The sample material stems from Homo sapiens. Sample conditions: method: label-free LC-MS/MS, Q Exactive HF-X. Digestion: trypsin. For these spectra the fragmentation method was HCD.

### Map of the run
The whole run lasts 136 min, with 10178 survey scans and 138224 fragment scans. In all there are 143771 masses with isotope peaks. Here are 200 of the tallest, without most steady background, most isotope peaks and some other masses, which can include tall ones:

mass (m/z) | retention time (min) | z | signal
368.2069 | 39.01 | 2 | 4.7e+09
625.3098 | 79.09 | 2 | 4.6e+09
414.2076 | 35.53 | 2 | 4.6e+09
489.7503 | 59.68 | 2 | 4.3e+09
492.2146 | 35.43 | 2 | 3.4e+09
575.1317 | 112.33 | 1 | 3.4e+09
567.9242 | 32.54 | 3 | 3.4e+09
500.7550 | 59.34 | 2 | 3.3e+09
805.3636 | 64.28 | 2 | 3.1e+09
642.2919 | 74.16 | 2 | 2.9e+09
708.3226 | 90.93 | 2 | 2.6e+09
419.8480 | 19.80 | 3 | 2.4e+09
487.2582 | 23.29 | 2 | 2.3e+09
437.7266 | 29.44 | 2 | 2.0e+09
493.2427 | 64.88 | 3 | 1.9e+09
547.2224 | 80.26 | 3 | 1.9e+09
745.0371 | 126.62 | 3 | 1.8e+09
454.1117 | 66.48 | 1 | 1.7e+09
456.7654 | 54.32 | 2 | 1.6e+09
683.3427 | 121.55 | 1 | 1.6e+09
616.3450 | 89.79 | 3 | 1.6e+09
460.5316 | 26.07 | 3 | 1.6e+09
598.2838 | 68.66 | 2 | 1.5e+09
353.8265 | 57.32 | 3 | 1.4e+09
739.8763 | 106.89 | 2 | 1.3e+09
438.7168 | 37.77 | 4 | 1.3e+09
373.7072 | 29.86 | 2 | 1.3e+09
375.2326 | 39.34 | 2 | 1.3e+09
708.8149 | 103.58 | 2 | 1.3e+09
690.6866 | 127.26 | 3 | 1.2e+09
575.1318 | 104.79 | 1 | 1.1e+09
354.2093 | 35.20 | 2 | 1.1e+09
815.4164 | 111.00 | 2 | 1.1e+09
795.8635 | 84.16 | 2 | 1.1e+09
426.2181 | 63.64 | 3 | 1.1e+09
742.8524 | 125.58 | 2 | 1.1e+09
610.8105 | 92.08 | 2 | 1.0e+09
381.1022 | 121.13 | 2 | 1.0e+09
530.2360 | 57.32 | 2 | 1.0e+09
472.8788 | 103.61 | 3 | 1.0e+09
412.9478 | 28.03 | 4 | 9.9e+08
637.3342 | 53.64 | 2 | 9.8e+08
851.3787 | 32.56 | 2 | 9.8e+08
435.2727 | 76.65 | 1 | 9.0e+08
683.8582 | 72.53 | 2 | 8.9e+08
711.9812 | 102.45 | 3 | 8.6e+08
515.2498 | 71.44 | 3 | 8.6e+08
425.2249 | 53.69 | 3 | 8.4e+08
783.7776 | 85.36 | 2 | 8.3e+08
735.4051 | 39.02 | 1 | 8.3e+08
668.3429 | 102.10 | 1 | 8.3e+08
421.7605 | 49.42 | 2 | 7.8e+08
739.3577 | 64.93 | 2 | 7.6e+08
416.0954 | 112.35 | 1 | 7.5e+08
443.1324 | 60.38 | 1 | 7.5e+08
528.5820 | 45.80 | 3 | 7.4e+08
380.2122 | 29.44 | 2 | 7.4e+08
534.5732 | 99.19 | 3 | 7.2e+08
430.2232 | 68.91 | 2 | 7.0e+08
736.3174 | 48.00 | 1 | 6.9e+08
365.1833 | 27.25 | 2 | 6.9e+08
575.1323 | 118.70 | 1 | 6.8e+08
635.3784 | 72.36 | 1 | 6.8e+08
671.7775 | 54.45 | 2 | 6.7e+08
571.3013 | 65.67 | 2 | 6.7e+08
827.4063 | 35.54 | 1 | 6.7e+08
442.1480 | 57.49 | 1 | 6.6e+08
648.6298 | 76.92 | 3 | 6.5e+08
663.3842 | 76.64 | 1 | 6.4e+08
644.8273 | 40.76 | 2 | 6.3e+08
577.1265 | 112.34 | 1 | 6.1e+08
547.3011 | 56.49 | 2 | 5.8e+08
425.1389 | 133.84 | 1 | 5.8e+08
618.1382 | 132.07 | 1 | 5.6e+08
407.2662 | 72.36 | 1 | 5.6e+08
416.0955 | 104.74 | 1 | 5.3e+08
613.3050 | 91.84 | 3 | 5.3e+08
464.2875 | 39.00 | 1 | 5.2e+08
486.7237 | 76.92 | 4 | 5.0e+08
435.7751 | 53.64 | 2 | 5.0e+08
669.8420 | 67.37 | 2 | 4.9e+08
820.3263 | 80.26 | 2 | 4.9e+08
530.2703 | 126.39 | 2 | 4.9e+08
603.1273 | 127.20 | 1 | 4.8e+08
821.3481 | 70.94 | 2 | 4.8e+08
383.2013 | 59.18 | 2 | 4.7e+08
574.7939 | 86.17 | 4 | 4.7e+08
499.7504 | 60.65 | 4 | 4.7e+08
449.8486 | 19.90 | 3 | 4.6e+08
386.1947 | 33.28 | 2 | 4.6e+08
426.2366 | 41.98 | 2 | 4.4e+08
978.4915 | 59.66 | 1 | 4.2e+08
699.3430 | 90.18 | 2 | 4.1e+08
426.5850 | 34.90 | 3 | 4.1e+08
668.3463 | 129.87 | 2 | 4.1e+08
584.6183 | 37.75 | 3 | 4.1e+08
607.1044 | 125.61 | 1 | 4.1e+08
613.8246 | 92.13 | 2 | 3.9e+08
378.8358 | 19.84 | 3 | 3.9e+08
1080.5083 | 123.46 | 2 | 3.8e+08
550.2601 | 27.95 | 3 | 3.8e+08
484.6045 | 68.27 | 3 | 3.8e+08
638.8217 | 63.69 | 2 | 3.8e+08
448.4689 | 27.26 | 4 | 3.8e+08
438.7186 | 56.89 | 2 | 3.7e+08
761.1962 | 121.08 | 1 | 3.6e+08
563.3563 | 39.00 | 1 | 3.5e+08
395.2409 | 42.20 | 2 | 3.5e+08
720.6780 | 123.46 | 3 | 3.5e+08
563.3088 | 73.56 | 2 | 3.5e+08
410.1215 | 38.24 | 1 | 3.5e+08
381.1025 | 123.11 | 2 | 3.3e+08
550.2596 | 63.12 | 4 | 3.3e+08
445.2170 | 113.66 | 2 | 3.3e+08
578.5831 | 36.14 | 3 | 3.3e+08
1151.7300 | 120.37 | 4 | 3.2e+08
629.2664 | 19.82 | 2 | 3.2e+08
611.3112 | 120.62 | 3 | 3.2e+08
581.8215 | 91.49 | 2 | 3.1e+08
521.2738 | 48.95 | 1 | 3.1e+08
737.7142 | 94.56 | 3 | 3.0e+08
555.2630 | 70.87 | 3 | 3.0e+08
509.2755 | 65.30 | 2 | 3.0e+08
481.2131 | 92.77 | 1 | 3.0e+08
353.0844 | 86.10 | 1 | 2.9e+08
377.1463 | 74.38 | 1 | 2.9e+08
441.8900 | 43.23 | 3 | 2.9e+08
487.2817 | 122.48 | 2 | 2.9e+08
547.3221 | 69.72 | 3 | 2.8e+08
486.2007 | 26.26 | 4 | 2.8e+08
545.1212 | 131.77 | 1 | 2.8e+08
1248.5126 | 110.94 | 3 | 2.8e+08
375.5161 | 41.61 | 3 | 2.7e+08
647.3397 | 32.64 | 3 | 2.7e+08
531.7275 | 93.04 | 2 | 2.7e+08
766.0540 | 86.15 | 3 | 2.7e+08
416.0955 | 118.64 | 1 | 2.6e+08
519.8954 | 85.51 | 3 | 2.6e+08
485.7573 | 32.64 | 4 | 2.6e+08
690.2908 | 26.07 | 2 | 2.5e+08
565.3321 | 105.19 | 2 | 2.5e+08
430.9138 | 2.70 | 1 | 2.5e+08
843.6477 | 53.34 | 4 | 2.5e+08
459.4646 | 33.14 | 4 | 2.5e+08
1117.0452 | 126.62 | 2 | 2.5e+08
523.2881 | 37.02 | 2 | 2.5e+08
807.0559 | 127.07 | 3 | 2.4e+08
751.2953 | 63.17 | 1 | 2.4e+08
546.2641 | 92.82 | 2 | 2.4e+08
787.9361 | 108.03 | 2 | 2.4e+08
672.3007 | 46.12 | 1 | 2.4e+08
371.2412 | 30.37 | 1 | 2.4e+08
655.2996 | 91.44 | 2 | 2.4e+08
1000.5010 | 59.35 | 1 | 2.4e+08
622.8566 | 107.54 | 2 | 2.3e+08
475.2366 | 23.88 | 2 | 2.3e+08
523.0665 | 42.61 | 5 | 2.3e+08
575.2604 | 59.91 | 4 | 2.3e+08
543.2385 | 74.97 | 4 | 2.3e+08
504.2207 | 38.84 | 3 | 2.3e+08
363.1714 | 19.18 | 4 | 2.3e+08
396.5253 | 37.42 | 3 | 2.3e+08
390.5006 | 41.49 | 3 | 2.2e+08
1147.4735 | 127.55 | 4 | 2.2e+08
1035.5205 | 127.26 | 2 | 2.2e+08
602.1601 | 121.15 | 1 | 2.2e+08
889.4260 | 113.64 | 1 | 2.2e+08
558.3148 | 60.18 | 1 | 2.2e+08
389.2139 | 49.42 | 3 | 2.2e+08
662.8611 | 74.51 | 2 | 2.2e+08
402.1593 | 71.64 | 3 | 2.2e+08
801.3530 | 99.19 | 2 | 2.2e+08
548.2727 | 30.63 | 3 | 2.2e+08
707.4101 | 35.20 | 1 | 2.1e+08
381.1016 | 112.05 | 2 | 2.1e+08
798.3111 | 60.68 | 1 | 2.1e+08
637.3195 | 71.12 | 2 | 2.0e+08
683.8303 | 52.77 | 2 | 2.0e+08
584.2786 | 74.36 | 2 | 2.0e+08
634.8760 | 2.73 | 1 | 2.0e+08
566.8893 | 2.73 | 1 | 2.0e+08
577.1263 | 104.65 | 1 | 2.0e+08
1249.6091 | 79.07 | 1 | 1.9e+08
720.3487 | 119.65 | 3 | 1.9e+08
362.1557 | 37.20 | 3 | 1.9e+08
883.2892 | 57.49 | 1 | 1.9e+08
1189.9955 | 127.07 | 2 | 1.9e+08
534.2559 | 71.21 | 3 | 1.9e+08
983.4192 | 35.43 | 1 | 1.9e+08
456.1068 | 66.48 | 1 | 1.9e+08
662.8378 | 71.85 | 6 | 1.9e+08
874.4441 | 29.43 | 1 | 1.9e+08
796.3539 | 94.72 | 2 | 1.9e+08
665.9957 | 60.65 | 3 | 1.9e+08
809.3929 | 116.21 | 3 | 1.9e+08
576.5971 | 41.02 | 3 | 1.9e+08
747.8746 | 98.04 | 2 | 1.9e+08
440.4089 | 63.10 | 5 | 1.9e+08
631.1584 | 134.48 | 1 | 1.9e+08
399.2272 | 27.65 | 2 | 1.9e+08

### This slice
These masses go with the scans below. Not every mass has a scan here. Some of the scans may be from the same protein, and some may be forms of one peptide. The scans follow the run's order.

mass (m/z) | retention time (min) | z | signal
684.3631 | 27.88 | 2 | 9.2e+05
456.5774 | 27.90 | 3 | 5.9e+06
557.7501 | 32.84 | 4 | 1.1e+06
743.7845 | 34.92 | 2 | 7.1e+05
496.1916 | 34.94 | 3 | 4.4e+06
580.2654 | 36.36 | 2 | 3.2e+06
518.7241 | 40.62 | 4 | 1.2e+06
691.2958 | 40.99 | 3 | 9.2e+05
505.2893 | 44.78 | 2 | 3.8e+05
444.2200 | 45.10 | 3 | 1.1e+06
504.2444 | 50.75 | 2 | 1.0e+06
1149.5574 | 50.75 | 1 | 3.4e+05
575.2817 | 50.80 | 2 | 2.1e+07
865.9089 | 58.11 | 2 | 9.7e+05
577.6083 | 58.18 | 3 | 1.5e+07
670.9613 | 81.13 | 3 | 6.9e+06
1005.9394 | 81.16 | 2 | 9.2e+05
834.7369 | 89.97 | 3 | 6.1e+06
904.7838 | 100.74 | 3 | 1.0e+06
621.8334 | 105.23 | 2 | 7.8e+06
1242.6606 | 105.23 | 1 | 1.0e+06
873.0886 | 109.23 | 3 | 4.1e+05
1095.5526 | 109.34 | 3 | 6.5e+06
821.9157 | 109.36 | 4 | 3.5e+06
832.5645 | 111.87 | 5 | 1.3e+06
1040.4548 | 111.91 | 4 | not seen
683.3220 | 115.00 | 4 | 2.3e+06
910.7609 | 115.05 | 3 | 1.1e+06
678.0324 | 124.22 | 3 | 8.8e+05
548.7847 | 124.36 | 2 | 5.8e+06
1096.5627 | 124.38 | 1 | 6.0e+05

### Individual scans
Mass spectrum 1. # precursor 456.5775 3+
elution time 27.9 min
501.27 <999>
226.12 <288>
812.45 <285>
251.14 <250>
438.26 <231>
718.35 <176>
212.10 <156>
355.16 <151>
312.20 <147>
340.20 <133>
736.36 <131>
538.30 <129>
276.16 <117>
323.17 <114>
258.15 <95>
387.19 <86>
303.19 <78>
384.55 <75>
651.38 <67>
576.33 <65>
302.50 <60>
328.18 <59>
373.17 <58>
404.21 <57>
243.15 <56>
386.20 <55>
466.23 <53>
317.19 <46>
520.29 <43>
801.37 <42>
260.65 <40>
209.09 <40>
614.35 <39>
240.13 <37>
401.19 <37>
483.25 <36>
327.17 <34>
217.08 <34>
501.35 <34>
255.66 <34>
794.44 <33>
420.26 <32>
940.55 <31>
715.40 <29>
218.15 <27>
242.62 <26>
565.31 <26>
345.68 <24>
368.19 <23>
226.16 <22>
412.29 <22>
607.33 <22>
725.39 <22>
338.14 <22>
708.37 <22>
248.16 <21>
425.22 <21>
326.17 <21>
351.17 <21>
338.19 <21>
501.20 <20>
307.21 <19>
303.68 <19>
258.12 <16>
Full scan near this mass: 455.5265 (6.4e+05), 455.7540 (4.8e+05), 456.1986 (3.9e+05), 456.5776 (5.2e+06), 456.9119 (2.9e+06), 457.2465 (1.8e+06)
Best candidate: ESPNKPTIPQEK
ID confidence: almost certain, 99%
Identified fragments: internal PN (212.10), b_2 (217.08), internal PQ (226.12), internal KP (226.16), y_4-NH3 2+ (242.62), internal NK (243.15), y_4 2+ (251.14), y_2-H2O (258.15), y_2 (276.16), b_6 2+ (327.17), internal PNK (340.20), internal PQE (355.16), y_10 3+ (384.55), y_3-H2O (386.20), y_3-NH3 (387.19), y_3 (404.21), y_4-H2O (483.25), y_4 (501.27), y_10 2+ (576.33), y_5 (614.35), internal PNKPTI (651.38), y_6 (715.40), b_7-H2O (736.36), y_7-H2O (794.44), y_7 (812.45), y_8 (940.55)

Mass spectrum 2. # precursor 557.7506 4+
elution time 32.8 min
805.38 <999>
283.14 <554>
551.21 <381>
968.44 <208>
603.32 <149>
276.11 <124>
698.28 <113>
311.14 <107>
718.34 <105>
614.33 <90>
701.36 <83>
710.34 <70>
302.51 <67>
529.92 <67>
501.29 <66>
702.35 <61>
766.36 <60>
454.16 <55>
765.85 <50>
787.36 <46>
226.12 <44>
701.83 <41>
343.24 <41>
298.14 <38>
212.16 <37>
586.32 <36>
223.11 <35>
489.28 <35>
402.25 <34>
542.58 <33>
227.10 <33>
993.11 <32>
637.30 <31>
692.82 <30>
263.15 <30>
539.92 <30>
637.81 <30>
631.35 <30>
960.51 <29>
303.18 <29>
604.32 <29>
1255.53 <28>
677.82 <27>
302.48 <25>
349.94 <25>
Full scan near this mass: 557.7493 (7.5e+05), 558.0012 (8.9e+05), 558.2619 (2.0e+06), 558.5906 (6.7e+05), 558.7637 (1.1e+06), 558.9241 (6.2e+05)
Best candidate: RSEQLKEESEGEQFPGC[Cysteinyl]R
ID confidence: about even, 40%
Identified fragments: y_4 2+ (276.11), y_3 (454.16), y_4 (551.21), b_5 (614.33), b_11 2+ (637.30), b_12-H2O 2+ (692.82), y_5 (698.28), b_12 2+ (701.83), b_13 2+ (765.85)

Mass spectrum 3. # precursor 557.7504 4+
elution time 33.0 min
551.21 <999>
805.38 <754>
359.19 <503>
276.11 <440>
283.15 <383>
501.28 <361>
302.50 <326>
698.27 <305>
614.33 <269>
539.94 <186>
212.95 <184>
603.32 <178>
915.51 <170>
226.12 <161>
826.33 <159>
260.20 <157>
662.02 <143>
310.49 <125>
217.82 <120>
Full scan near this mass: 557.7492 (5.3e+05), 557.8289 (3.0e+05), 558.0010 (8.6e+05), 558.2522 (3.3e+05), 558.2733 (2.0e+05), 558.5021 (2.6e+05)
Best candidate: RSEQLKEESEGEQFPGC[Cysteinyl]R
ID confidence: less likely, 35%
Identified fragments: y_4 2+ (276.11), y_4 (551.21), b_5 (614.33), y_5 (698.27), y_6 (826.33)

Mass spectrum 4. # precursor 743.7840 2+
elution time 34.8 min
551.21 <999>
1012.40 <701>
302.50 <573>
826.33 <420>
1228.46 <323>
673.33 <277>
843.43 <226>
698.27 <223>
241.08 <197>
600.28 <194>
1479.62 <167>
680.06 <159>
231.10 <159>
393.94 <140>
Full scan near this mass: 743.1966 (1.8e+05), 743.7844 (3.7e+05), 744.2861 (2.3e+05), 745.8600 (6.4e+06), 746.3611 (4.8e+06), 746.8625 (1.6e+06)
Best candidate: EESEGEQFPGC[Cysteinyl]R
ID confidence: less likely, 35%
Identified fragments: a_2 (231.10), b_2-H2O (241.08), y_4 (551.21), y_5 (698.27), y_6 (826.33), y_8 (1012.40), y_10 (1228.46)

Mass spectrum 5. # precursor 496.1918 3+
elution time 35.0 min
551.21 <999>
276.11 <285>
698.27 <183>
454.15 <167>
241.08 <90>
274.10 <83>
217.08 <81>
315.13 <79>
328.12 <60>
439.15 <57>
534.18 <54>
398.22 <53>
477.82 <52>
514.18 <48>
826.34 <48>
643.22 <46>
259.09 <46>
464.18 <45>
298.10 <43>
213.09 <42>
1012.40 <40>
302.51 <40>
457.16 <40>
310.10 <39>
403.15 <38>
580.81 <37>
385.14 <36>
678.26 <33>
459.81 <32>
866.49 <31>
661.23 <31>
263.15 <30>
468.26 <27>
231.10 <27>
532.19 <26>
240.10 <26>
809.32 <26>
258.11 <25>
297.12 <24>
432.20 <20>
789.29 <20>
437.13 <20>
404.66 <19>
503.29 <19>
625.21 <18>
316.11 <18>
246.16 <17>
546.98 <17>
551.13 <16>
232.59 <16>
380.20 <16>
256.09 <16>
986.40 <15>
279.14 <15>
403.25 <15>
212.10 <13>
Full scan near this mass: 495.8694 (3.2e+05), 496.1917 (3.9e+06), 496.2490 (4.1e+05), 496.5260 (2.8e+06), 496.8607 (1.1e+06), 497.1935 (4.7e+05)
Best candidate: EESEGEQFPGC[Cysteinyl]R
ID confidence: highly likely, 85%
Identified fragments: internal ES (217.08), a_2 (231.10), internal EQ-H2O (240.10), b_2-H2O (241.08), internal SEG-H2O (256.09), internal EQ (258.11), b_2 (259.09), internal SEG (274.10), y_4 2+ (276.11), internal GEQ-H2O (297.12), internal EGE-H2O (298.10), internal GEQ (315.13), internal EGE (316.11), b_3-H2O (328.12), internal ESEG (403.15), y_3-NH3 (437.13), y_3 (454.15), b_4-H2O (457.16), b_5-H2O (514.18), b_5 (532.19), y_4-NH3 (534.18), y_4 (551.21), b_6-H2O (643.22), b_6 (661.23), y_5 (698.27), b_7 (789.29), y_6-NH3 (809.32), y_6 (826.34), y_8 (1012.40)

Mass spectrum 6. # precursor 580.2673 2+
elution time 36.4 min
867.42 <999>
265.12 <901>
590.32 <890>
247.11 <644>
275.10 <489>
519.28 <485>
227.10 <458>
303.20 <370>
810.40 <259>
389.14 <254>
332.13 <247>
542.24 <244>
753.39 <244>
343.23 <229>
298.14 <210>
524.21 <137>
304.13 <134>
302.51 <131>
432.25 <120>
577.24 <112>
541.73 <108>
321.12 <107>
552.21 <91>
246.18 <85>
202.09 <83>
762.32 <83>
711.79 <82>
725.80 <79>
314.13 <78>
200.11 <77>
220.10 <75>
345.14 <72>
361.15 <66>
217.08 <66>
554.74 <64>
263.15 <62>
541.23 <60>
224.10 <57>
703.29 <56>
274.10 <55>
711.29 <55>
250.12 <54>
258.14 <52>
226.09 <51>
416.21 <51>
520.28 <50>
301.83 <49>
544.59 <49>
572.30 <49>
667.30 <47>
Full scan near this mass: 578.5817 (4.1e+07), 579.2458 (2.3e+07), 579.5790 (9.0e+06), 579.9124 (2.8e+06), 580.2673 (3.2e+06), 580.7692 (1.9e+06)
Best candidate: EYGGYASEGVK
ID confidence: almost certain, 99%
Identified fragments: internal SE (217.08), y_2 (246.18), a_2 (265.12), internal SEG (274.10), b_2-H2O (275.10), y_3 (303.20), b_3-H2O (332.13), b_4-H2O (389.14), y_4 (432.25), y_5 (519.28), b_5-H2O (552.21), y_6-H2O (572.30), y_6 (590.32), y_7 (753.39), y_8 (810.40), y_9 (867.42)

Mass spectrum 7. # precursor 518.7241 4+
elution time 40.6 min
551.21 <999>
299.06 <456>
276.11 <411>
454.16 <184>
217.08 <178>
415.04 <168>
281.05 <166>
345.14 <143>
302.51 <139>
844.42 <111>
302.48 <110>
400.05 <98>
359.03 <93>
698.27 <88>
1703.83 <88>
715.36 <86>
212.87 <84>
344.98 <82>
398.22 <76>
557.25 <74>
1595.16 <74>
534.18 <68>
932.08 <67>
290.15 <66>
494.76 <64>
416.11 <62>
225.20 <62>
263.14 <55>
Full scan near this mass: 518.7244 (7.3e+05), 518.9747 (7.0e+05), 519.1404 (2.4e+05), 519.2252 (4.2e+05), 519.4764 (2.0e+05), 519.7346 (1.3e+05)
Best candidate: SEQLKEESEGEQFPGC[Cysteinyl]R
ID confidence: about even, 40%
Identified fragments: b_2 (217.08), y_4 2+ (276.11), b_3 (345.14), y_3 (454.16), y_4-NH3 (534.18), y_4 (551.21), y_5 (698.27), b_6 (715.36)

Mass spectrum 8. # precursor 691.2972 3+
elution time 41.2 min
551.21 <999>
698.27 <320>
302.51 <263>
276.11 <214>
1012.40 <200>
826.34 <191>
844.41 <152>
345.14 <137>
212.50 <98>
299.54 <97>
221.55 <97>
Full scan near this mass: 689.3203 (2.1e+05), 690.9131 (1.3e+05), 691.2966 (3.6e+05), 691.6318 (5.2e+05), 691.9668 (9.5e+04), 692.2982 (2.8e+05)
Best candidate: SEQLKEESEGEQFPGC[Cysteinyl]R
ID confidence: less likely, 35%
Identified fragments: y_4 2+ (276.11), b_3 (345.14), y_4 (551.21), y_5 (698.27), y_6 (826.34), b_7 (844.41), y_8 (1012.40)

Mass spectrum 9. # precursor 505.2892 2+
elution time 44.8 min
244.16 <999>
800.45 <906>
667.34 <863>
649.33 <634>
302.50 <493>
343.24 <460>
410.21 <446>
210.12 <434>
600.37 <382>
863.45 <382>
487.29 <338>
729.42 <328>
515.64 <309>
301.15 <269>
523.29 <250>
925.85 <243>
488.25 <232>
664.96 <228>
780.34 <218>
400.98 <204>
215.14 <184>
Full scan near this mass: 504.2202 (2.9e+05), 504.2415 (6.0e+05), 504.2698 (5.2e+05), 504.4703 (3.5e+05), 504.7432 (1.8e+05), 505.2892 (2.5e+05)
Best candidate: unassigned

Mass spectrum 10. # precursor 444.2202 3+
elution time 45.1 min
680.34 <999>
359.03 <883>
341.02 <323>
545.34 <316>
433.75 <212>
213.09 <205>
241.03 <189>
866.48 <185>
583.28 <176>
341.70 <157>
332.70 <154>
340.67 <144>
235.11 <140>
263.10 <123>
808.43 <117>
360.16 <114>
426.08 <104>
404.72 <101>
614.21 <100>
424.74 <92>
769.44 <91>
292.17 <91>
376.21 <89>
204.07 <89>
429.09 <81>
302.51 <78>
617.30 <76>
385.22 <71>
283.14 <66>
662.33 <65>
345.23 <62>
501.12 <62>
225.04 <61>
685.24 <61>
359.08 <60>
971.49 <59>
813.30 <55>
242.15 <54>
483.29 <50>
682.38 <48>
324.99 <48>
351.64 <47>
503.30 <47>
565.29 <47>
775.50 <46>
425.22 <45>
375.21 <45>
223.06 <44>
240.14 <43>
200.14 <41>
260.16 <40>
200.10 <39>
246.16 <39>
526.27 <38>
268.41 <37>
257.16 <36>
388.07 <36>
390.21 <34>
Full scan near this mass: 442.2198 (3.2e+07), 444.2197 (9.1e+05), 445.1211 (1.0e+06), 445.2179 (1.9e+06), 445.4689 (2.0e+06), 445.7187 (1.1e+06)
Best candidate: PDFYKPGTSYR
ID confidence: almost certain, 99%
Identified fragments: b_2 (213.09), y_5-H2O 2+ (283.14), y_6 2+ (340.67), b_3 (360.16), y_7 2+ (404.72), y_3 (425.22), y_4 (526.27), y_5 (583.28), y_10 2+ (617.30), y_6-H2O (662.33), y_6 (680.34), y_7 (808.43), y_8 (971.49)

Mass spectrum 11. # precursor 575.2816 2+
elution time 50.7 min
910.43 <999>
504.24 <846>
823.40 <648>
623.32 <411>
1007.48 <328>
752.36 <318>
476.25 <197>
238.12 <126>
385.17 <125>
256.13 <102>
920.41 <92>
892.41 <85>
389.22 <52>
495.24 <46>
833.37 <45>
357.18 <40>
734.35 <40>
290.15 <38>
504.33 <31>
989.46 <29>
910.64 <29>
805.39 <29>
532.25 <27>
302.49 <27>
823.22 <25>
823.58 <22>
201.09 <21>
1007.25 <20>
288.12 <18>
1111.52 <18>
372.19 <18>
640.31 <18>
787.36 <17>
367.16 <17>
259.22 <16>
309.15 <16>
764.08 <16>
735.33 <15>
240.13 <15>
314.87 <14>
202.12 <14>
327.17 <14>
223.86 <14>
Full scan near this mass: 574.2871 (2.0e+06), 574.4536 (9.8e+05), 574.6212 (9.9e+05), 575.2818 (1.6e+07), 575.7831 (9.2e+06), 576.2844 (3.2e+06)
Best candidate: AAPSAEFSVDR
ID confidence: almost certain, 99%
Identified fragments: internal AE (201.09), internal APS-H2O (238.12), b_3 (240.13), internal APS (256.13), internal SAE (288.12), y_2 (290.15), b_4-H2O (309.15), b_4 (327.17), y_3-NH3 (372.19), internal PSAE (385.17), y_3 (389.22), y_4 (476.25), y_9-H2O 2+ (495.24), y_9 2+ (504.24), y_5 (623.32), y_6-H2O (734.35), y_6-NH3 (735.33), y_6 (752.36), y_7-H2O (805.39), y_7 (823.40), y_8-H2O (892.41), y_8 (910.43), y_9-H2O (989.46), y_9 (1007.48)

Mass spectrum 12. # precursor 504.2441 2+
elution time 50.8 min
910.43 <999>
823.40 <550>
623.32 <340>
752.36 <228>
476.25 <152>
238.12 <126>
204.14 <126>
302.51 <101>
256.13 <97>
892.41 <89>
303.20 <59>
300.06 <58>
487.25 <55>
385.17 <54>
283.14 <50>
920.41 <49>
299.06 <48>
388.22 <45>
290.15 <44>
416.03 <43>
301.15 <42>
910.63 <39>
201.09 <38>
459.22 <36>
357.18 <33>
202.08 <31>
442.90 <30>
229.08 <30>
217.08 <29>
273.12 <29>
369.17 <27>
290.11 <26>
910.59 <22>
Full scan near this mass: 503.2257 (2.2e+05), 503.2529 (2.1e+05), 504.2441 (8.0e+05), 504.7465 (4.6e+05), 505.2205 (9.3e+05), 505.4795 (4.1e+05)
Compared with scan 11, this peptide measures about 142.08 Da lighter. Shared peaks include that scan's y_2, y_4, y_5, y_6, y_7 and y_8.
Best candidate: PSAEFSVDR
ID confidence: almost certain, 99%
Identified fragments: internal AE (201.09), b_3-H2O (238.12), b_3 (256.13), y_2-NH3 (273.12), y_2 (290.15), a_4 (357.18), b_4 (385.17), y_4-NH3 (459.22), y_4 (476.25), y_5 (623.32), y_6 (752.36), y_7 (823.40), y_8-H2O (892.41), y_8 (910.43)

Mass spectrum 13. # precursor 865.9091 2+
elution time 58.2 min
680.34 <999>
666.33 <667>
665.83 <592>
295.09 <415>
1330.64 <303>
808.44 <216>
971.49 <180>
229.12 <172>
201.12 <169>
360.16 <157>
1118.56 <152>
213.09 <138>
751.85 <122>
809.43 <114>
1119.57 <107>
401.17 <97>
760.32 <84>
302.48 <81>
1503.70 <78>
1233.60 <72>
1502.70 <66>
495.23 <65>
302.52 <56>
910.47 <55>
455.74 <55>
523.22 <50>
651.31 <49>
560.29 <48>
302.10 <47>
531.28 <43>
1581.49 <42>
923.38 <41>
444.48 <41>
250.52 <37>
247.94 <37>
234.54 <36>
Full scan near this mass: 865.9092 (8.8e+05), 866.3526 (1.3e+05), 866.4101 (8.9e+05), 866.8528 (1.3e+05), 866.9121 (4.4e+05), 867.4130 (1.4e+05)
Relative to scan 10, the neutral mass is about 400.16 Da heavier. Recurring here: that scan's y_6, y_7 and y_8. Moved by the same mass: that scan's b_3 to 760.32 (b_7 here).
Best candidate: VEGDPDFYKPGTSYR
ID confidence: almost certain, 99%
Identified fragments: a_2 (201.12), internal DP (213.09), b_2 (229.12), internal EGD (302.10), internal PDF (360.16), b_4 (401.17), internal PDFY (523.22), y_11 2+ (665.83), y_11 2+ M+1 (666.33), y_6 (680.34), y_13 2+ (751.85), b_7 (760.32), y_7 (808.44), b_8 (923.38), y_8 (971.49), y_9 (1118.56), y_10 (1233.60), y_11 (1330.64), y_13 (1502.70), y_13 M+1 (1503.70)

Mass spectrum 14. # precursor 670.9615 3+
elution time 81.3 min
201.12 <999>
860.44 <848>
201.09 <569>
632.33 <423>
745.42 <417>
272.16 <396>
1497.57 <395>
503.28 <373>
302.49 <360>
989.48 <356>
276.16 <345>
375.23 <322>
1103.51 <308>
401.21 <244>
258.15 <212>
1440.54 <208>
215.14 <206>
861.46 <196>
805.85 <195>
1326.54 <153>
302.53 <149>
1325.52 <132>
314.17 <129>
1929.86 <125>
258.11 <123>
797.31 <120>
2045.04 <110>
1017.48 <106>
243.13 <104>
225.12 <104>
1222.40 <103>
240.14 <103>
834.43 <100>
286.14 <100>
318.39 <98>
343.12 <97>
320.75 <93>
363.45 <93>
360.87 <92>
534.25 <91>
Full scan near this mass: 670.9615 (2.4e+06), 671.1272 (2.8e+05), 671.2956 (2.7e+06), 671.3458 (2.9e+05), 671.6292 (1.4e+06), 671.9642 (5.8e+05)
Best candidate: SLAELGDC[Cysteinyl]NEDLEQVEK
ID confidence: highly likely, 85%
Identified fragments: internal AE (201.09), b_2 (201.12), internal EL-CO (215.14), internal EL-H2O (225.12), internal EL (243.13), internal EQ (258.11), y_2-H2O (258.15), b_3 (272.16), y_2 (276.16), internal LGD (286.14), internal LAE (314.17), y_3 (375.23), b_4 (401.21), y_4 (503.28), y_5 (632.33), y_6 (745.42), y_13-NH3 2+ (797.31), y_13 2+ (805.85), y_7 (860.44), y_8 (989.48), y_9 (1103.51), y_10 (1325.52), y_12 (1497.57)

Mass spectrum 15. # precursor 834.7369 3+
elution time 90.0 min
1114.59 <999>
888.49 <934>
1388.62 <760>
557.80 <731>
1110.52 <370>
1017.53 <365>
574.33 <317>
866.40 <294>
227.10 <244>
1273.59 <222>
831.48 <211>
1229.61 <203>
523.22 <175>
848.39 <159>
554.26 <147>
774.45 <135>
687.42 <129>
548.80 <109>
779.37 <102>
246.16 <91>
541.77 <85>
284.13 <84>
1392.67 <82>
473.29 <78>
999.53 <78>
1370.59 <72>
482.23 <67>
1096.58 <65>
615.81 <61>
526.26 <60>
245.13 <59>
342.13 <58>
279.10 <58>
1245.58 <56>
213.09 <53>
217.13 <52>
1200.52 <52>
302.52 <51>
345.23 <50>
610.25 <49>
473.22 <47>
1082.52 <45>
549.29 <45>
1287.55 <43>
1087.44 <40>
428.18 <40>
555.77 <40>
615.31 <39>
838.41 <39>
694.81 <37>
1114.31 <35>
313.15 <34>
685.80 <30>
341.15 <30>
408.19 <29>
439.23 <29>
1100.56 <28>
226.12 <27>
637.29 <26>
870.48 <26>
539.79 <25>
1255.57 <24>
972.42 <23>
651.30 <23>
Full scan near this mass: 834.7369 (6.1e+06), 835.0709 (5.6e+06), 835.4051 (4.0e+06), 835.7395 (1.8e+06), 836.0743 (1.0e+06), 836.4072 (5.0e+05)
Best candidate: TSLDHPQSPFYDPEGGSITQVAR
ID confidence: almost certain, 98%
Identified fragments: internal DP (213.09), internal PF-CO (217.13), internal PQ (226.12), internal PE (227.10), internal PF (245.13), y_2 (246.16), internal YD (279.10), internal PEG (284.13), internal PQS (313.15), internal PEGG (341.15), internal DPE (342.13), y_3 (345.23), internal PFY (408.19), internal PEGGS (428.18), b_9-H2O 2+ (473.22), y_4 (473.29), b_9 2+ (482.23), internal PFYD (523.22), a_5 (526.26), y_11-H2O 2+ (548.80), y_11-NH3 2+ (549.29), b_5 (554.26), b_10 2+ (555.77), y_11 2+ (557.80), y_5 (574.33), y_12 2+ (615.31), b_11 2+ (637.29), b_6 (651.30), b_12-H2O 2+ (685.80), y_6 (687.42), b_12 2+ (694.81), y_7 (774.45), b_7 (779.37), y_8 (831.48), a_8 (838.41), b_8-H2O (848.39), b_8 (866.40), y_9-H2O (870.48), y_9 (888.49), y_10-H2O (999.53), y_10 (1017.53), a_10 (1082.52), y_11-H2O (1096.58), b_10 (1110.52), y_11 (1114.59), y_12 (1229.61), b_11-H2O (1255.57), b_11 (1273.59), b_12-H2O (1370.59), b_12 (1388.62), y_13 (1392.67)

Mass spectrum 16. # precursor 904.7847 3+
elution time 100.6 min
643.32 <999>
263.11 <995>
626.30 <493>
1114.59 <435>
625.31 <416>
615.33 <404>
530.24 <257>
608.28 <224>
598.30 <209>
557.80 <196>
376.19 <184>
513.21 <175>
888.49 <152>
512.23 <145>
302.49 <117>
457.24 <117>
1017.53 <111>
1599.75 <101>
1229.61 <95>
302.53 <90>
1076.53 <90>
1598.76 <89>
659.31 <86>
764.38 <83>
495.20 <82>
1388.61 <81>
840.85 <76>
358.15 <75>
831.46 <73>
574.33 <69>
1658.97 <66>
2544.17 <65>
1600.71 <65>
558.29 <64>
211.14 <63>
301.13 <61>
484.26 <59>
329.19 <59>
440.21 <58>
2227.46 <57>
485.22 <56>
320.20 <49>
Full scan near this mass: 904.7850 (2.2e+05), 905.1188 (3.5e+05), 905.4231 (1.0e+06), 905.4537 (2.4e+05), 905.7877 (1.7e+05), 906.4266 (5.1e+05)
Compared with scan 15, the neutral mass is about 210.14 Da heavier. Shared peaks include that scan's y_5, y_8, y_9, y_10, y_11, y_11 2+ and y_12. Moved by the same mass: scan 15's b_5 to 764.38 (b_7 here), b_8 to 1076.53 (b_10 here), b_12 to 1598.76 (b_14 here).
Best candidate: PLTSLDHPQSPFYDPEGGSITQVAR
ID confidence: highly likely, 90%
Identified fragments: b_2 (211.14), y_11 2+ (557.80), y_5 (574.33), b_7 (764.38), y_8 (831.46), y_9 (888.49), y_10 (1017.53), b_10 (1076.53), y_11 (1114.59), y_12 (1229.61), b_14 (1598.76)

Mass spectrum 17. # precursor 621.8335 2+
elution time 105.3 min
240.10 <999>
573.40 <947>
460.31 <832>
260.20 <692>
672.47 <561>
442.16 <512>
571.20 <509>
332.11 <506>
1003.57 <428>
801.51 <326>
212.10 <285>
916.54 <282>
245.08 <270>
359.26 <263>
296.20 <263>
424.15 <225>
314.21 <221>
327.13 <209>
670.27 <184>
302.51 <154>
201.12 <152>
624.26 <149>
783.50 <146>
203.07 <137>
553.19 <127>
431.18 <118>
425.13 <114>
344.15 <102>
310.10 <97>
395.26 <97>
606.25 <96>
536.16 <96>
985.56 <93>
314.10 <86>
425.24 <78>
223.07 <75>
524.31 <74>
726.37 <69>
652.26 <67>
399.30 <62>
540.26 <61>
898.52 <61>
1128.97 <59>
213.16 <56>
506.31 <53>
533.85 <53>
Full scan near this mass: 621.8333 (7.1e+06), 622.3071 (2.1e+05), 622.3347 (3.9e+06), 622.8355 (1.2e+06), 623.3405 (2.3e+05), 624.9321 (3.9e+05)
Best candidate: [Gln->pyro-Glu]-QQSDEVLTVIK
ID confidence: almost certain, 99%
Identified fragments: internal TV (201.12), internal SD (203.07), a_2 (212.10), internal VL (213.16), b_2-NH3 (223.07), b_2 (240.10), internal DE (245.08), y_2 (260.20), internal VLT-H2O (296.20), b_3-NH3 (310.10), internal SDE-H2O (314.10), internal VLT (314.21), b_3 (327.13), internal SDE (332.11), internal DEV (344.15), y_3 (359.26), b_4-H2O (424.15), b_4-NH3 (425.13), internal SDEV (431.18), b_4 (442.16), y_4 (460.31), b_5-H2O (553.19), b_5 (571.20), y_5 (573.40), b_6-H2O (652.26), b_6 (670.27), y_6 (672.47), y_7-H2O (783.50), y_7 (801.51), y_8-H2O (898.52), y_8 (916.54), y_9-H2O (985.56), y_9 (1003.57)

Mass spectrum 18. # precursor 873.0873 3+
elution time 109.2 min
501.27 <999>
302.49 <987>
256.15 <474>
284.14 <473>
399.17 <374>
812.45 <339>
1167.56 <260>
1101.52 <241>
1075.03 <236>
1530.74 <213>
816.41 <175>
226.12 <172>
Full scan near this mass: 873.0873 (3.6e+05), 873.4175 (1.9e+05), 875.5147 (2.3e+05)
Best candidate: PWDAGTDSGVTYESPNKPTIPQEK
ID confidence: about even, 60%
Identified fragments: internal PQ (226.12), a_2 (256.15), b_2 (284.14), b_3 (399.17), y_4 (501.27), y_7 (812.45), y_14 2+ (816.41), y_22 2+ (1167.56)

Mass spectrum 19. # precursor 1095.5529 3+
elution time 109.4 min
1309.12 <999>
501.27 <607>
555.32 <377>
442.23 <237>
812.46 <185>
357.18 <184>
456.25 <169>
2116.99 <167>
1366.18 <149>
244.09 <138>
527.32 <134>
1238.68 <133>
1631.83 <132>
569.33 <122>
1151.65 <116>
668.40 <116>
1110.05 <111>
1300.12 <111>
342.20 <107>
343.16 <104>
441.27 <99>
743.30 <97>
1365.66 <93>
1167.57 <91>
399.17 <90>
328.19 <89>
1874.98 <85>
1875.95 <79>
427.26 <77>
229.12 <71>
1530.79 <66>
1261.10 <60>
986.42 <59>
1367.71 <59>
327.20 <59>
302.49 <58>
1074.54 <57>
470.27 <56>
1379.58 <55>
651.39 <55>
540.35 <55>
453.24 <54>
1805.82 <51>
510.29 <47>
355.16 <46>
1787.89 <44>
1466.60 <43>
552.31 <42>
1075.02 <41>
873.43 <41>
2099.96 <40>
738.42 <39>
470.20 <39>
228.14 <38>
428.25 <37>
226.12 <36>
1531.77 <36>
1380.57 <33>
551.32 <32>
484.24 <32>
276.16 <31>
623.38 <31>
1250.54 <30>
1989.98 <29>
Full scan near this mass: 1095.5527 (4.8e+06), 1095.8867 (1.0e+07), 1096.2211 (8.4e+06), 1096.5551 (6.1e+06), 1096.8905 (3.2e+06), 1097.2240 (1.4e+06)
Compared with scan 1, this peptide measures about 1916.93 Da heavier. Shared peaks include scan 1's y_2, y_4 and y_7.
Best candidate: VVQDLIPWDAGTDSGVTYESPNKPTIPQEK
ID confidence: almost certain, 99%
Identified fragments: internal PQ (226.12), internal VQ (228.14), internal DL (229.12), internal QD (244.09), y_2 (276.16), b_3 (327.20), internal DLI (342.20), internal VQD (343.16), internal PQE (355.16), internal QDL (357.18), internal PWD (399.17), b_4 (442.23), internal VQDL (456.25), internal PWDA (470.20), y_4-NH3 (484.24), y_4 (501.27), a_5 (527.32), b_5 (555.32), b_6 (668.40), y_7 (812.46), y_20 2+ (1074.54), y_21 2+ (1110.05), y_10 (1151.65), y_22 2+ (1167.57), y_11 (1238.68), y_24-H2O 2+ (1300.12), y_24 2+ (1309.12), y_25 2+ (1365.66), y_12 (1367.71), y_13 (1530.79), y_14 (1631.83), y_16 (1787.89), y_17 (1874.98), y_18 (1989.98), b_20-NH3 (2116.99)

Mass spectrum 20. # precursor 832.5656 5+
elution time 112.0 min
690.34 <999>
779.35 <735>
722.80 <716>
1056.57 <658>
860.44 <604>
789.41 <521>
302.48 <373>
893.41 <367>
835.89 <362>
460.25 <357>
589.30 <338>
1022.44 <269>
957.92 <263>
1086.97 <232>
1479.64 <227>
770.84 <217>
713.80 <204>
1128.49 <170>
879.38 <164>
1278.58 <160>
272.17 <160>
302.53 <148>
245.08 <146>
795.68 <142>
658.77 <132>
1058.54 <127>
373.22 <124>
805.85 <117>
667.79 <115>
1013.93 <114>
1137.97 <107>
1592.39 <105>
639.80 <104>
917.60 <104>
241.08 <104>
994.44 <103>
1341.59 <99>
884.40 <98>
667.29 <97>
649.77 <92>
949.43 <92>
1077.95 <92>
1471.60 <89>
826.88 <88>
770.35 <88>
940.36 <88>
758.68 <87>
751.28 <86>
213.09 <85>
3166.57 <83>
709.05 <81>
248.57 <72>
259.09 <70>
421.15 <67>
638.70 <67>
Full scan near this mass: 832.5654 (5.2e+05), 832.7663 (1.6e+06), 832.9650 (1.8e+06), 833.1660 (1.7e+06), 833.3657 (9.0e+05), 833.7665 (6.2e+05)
Best candidate: EGDKEEDHAGTFQIIDEEETQFMSNC[Cysteinyl]PVAVTESTPR
ID confidence: highly likely, 90%
Identified fragments: internal EE-H2O (241.08), internal ED (245.08), internal EE (259.09), y_2 (272.17), y_3 (373.22), y_4 (460.25), y_5 (589.30), y_11 2+ (639.80), b_12-H2O 2+ (649.77), b_12 2+ (658.77), y_6 (690.34), b_13-H2O 2+ (713.80), b_13 2+ (722.80), b_14-H2O 2+ (770.35), b_14-NH3 2+ (770.84), b_14 2+ (779.35), y_7 (789.41), y_14 2+ (805.85), b_15-H2O 2+ (826.88), b_15 2+ (835.89), y_8 (860.44), y_15 2+ (879.38), b_16-H2O 2+ (884.40), b_16 2+ (893.41), b_8 (940.36), b_17 2+ (957.92), b_18-NH3 2+ (1013.93), b_18 2+ (1022.44), y_10 (1056.57), b_19-H2O 2+ (1077.95), b_19 2+ (1086.97), b_20-H2O 2+ (1128.49), y_11 (1278.58), y_13 (1479.64)

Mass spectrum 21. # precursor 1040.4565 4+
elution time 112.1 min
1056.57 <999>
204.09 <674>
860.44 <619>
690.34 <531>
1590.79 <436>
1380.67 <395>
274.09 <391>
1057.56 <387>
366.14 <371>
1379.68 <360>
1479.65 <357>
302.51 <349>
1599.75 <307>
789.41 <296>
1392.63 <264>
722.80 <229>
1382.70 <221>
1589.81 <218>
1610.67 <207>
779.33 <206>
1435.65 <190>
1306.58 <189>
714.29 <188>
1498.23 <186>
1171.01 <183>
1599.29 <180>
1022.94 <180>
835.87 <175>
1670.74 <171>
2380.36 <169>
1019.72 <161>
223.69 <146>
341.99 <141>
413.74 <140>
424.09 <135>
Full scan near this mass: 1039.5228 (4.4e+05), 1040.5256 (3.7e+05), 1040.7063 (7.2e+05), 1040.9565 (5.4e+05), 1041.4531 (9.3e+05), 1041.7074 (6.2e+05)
Best candidate: EGDKEEDHAGTFQIIDEEETQFMSNC[Cysteinyl]PVAVTESTPR
ID confidence: about even, 40%
Identified fragments: y_6 (690.34), b_13-NH3 2+ (714.29), b_13 2+ (722.80), b_14 2+ (779.33), y_7 (789.41), b_15 2+ (835.87), y_8 (860.44), y_10 (1056.57), y_12 (1392.63), y_13 (1479.65), y_14 (1610.67), b_15 (1670.74)

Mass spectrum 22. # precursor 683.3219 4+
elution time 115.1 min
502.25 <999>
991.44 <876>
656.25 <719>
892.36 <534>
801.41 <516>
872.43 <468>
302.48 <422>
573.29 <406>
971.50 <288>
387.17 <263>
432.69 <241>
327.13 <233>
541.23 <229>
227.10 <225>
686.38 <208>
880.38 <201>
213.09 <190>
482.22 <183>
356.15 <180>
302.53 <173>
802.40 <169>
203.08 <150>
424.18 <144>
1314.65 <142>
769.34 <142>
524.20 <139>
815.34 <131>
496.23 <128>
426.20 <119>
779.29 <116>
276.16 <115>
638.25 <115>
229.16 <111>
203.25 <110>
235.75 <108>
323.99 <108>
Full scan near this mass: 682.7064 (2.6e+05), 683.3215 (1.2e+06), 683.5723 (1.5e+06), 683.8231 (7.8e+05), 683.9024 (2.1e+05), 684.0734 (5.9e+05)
Best candidate: KGEQC[Cysteinyl]NIVPDNVDDIVADLAPEEK
ID confidence: less likely, 35%
Identified fragments: internal PD (213.09), internal PE (227.10), y_2 (276.16), internal PDN (327.13), internal PEE (356.15), b_4-NH3 (426.20), b_8 2+ (496.23), y_4 (502.25), internal PDNVD (541.23), y_5 (573.29), internal PDNVDD (656.25), y_6 (686.38), b_6 (779.29), y_7 (801.41), b_14-NH3 2+ (815.34), y_8 (872.43), b_15 2+ (880.38), b_7 (892.36), y_9 (971.50), b_8 (991.44), y_12 (1314.65)

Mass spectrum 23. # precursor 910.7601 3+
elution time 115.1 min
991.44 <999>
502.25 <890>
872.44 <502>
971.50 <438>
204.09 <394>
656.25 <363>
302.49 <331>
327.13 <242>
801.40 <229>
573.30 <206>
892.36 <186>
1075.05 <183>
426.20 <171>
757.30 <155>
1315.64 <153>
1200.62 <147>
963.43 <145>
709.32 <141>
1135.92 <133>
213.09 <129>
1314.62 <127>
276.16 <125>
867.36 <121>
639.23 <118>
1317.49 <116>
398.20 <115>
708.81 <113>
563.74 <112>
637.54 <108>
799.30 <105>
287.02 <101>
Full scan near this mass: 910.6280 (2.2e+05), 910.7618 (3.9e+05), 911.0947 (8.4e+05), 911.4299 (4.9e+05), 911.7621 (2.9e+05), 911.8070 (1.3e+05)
Best candidate: KGEQC[Cysteinyl]NIVPDNVDDIVADLAPEEK
ID confidence: less likely, 35%
Identified fragments: internal PD (213.09), y_2 (276.16), internal PDN (327.13), b_4-NH3 (426.20), y_4 (502.25), y_5 (573.30), internal PDNVDD (656.25), b_12 2+ (708.81), y_7 (801.40), y_8 (872.44), b_7 (892.36), y_9 (971.50), b_8 (991.44), y_12 (1314.62)

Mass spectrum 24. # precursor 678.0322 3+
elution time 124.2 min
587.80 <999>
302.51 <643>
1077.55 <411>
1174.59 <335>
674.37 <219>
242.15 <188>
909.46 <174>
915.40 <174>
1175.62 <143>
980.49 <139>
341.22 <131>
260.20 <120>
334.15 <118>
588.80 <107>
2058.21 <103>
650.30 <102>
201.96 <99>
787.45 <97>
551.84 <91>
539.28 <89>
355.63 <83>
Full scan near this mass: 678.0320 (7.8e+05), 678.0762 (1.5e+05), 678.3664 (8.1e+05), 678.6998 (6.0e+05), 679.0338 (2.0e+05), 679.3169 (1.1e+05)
Best candidate: IQVFWIAPPAGTGC[Cysteinyl]VILK
ID confidence: more likely than not, 80%
Identified fragments: b_2 (242.15), y_2 (260.20), internal FW (334.15), b_3 (341.22), y_10 2+ (539.28), y_11 2+ (587.80), b_5 (674.37), b_6 (787.45), y_8 (909.46), y_9 (980.49), y_10 (1077.55), y_11 (1174.59)

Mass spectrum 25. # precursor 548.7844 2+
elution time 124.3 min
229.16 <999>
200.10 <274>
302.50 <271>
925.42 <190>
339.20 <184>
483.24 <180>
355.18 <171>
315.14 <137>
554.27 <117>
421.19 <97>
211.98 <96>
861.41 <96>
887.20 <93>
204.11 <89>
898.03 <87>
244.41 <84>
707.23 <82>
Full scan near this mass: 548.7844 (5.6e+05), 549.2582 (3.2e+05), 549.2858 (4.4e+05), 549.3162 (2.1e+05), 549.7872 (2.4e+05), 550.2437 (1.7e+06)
Best candidate: AQWPAWQPL
ID confidence: almost certain, 99%
Identified fragments: b_2 (200.10), y_2 (229.16), internal QW (315.14), y_3-H2O (339.20), internal WPA (355.18), b_4 (483.24), b_5 (554.27)

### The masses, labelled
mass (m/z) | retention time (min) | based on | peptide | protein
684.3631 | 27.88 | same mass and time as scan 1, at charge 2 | ESPNKPTIPQEK | SPON1
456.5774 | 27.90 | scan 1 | ESPNKPTIPQEK | SPON1
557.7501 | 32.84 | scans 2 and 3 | RSEQLKEESEGEQFPGC[Cysteinyl]R (only a guess) | SPON1, if the peptide is right
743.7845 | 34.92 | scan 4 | EESEGEQFPGC[Cysteinyl]R (only a guess) | SPON1, if the peptide is right
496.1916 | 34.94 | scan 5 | EESEGEQFPGC[Cysteinyl]R | SPON1
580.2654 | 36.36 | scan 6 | EYGGYASEGVK | SPON1
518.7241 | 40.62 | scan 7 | SEQLKEESEGEQFPGC[Cysteinyl]R (only a guess) | SPON1, if the peptide is right
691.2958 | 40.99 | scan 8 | SEQLKEESEGEQFPGC[Cysteinyl]R (only a guess) | SPON1, if the peptide is right
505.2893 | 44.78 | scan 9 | unlabelled | -
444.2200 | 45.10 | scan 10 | PDFYKPGTSYR | SPON1
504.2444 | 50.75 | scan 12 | PSAEFSVDR | SPON1
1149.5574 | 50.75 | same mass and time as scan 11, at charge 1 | AAPSAEFSVDR | SPON1
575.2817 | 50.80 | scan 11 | AAPSAEFSVDR | SPON1
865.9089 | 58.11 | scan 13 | VEGDPDFYKPGTSYR | SPON1
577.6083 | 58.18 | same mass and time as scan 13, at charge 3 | VEGDPDFYKPGTSYR | SPON1
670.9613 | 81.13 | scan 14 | SLAELGDC[Cysteinyl]NEDLEQVEK | SPON1
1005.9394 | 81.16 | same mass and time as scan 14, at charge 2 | SLAELGDC[Cysteinyl]NEDLEQVEK | SPON1
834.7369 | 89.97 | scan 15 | TSLDHPQSPFYDPEGGSITQVAR | SPON1
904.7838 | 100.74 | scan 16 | PLTSLDHPQSPFYDPEGGSITQVAR | SPON1
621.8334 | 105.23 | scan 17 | [Gln->pyro-Glu]-QQSDEVLTVIK | SPON1
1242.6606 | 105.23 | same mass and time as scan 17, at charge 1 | [Gln->pyro-Glu]-QQSDEVLTVIK | SPON1
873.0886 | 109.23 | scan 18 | PWDAGTDSGVTYESPNKPTIPQEK (uncertain) | SPON1, if the peptide is right
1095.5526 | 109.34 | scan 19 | VVQDLIPWDAGTDSGVTYESPNKPTIPQEK | SPON1
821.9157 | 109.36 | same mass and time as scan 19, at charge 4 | VVQDLIPWDAGTDSGVTYESPNKPTIPQEK | SPON1
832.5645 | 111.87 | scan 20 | EGDKEEDHAGTFQIIDEEETQFMSNC[Cysteinyl]PVAVTESTPR | SPON1
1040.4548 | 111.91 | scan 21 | EGDKEEDHAGTFQIIDEEETQFMSNC[Cysteinyl]PVAVTESTPR (only a guess) | SPON1, if the peptide is right
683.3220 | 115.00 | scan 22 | KGEQC[Cysteinyl]NIVPDNVDDIVADLAPEEK (only a guess) | SPON1, if the peptide is right
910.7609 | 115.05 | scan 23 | KGEQC[Cysteinyl]NIVPDNVDDIVADLAPEEK (only a guess) | SPON1, if the peptide is right
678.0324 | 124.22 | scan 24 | IQVFWIAPPAGTGC[Cysteinyl]VILK (uncertain) | SPON1, if the peptide is right
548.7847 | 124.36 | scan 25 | AQWPAWQPL | SPON1
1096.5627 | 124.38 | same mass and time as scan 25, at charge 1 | AQWPAWQPL | SPON1

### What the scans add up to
- Scans 1, 5, 6, 10, 11, 12, 13, 14, 15, 16, 17, 19, 20 and 25: 14 peptides of Spondin-1 (SPON1, Q9HCB6). These scans cover residues 65-79, 103-138, 247-257, 274-284, 287-295, 299-309, 346-375, 378-402, 643-659 and 745-756 of its 807 residues. Scans 2, 3, 4, 7, 8, 18, 21, 22, 23 and 24 may belong here too.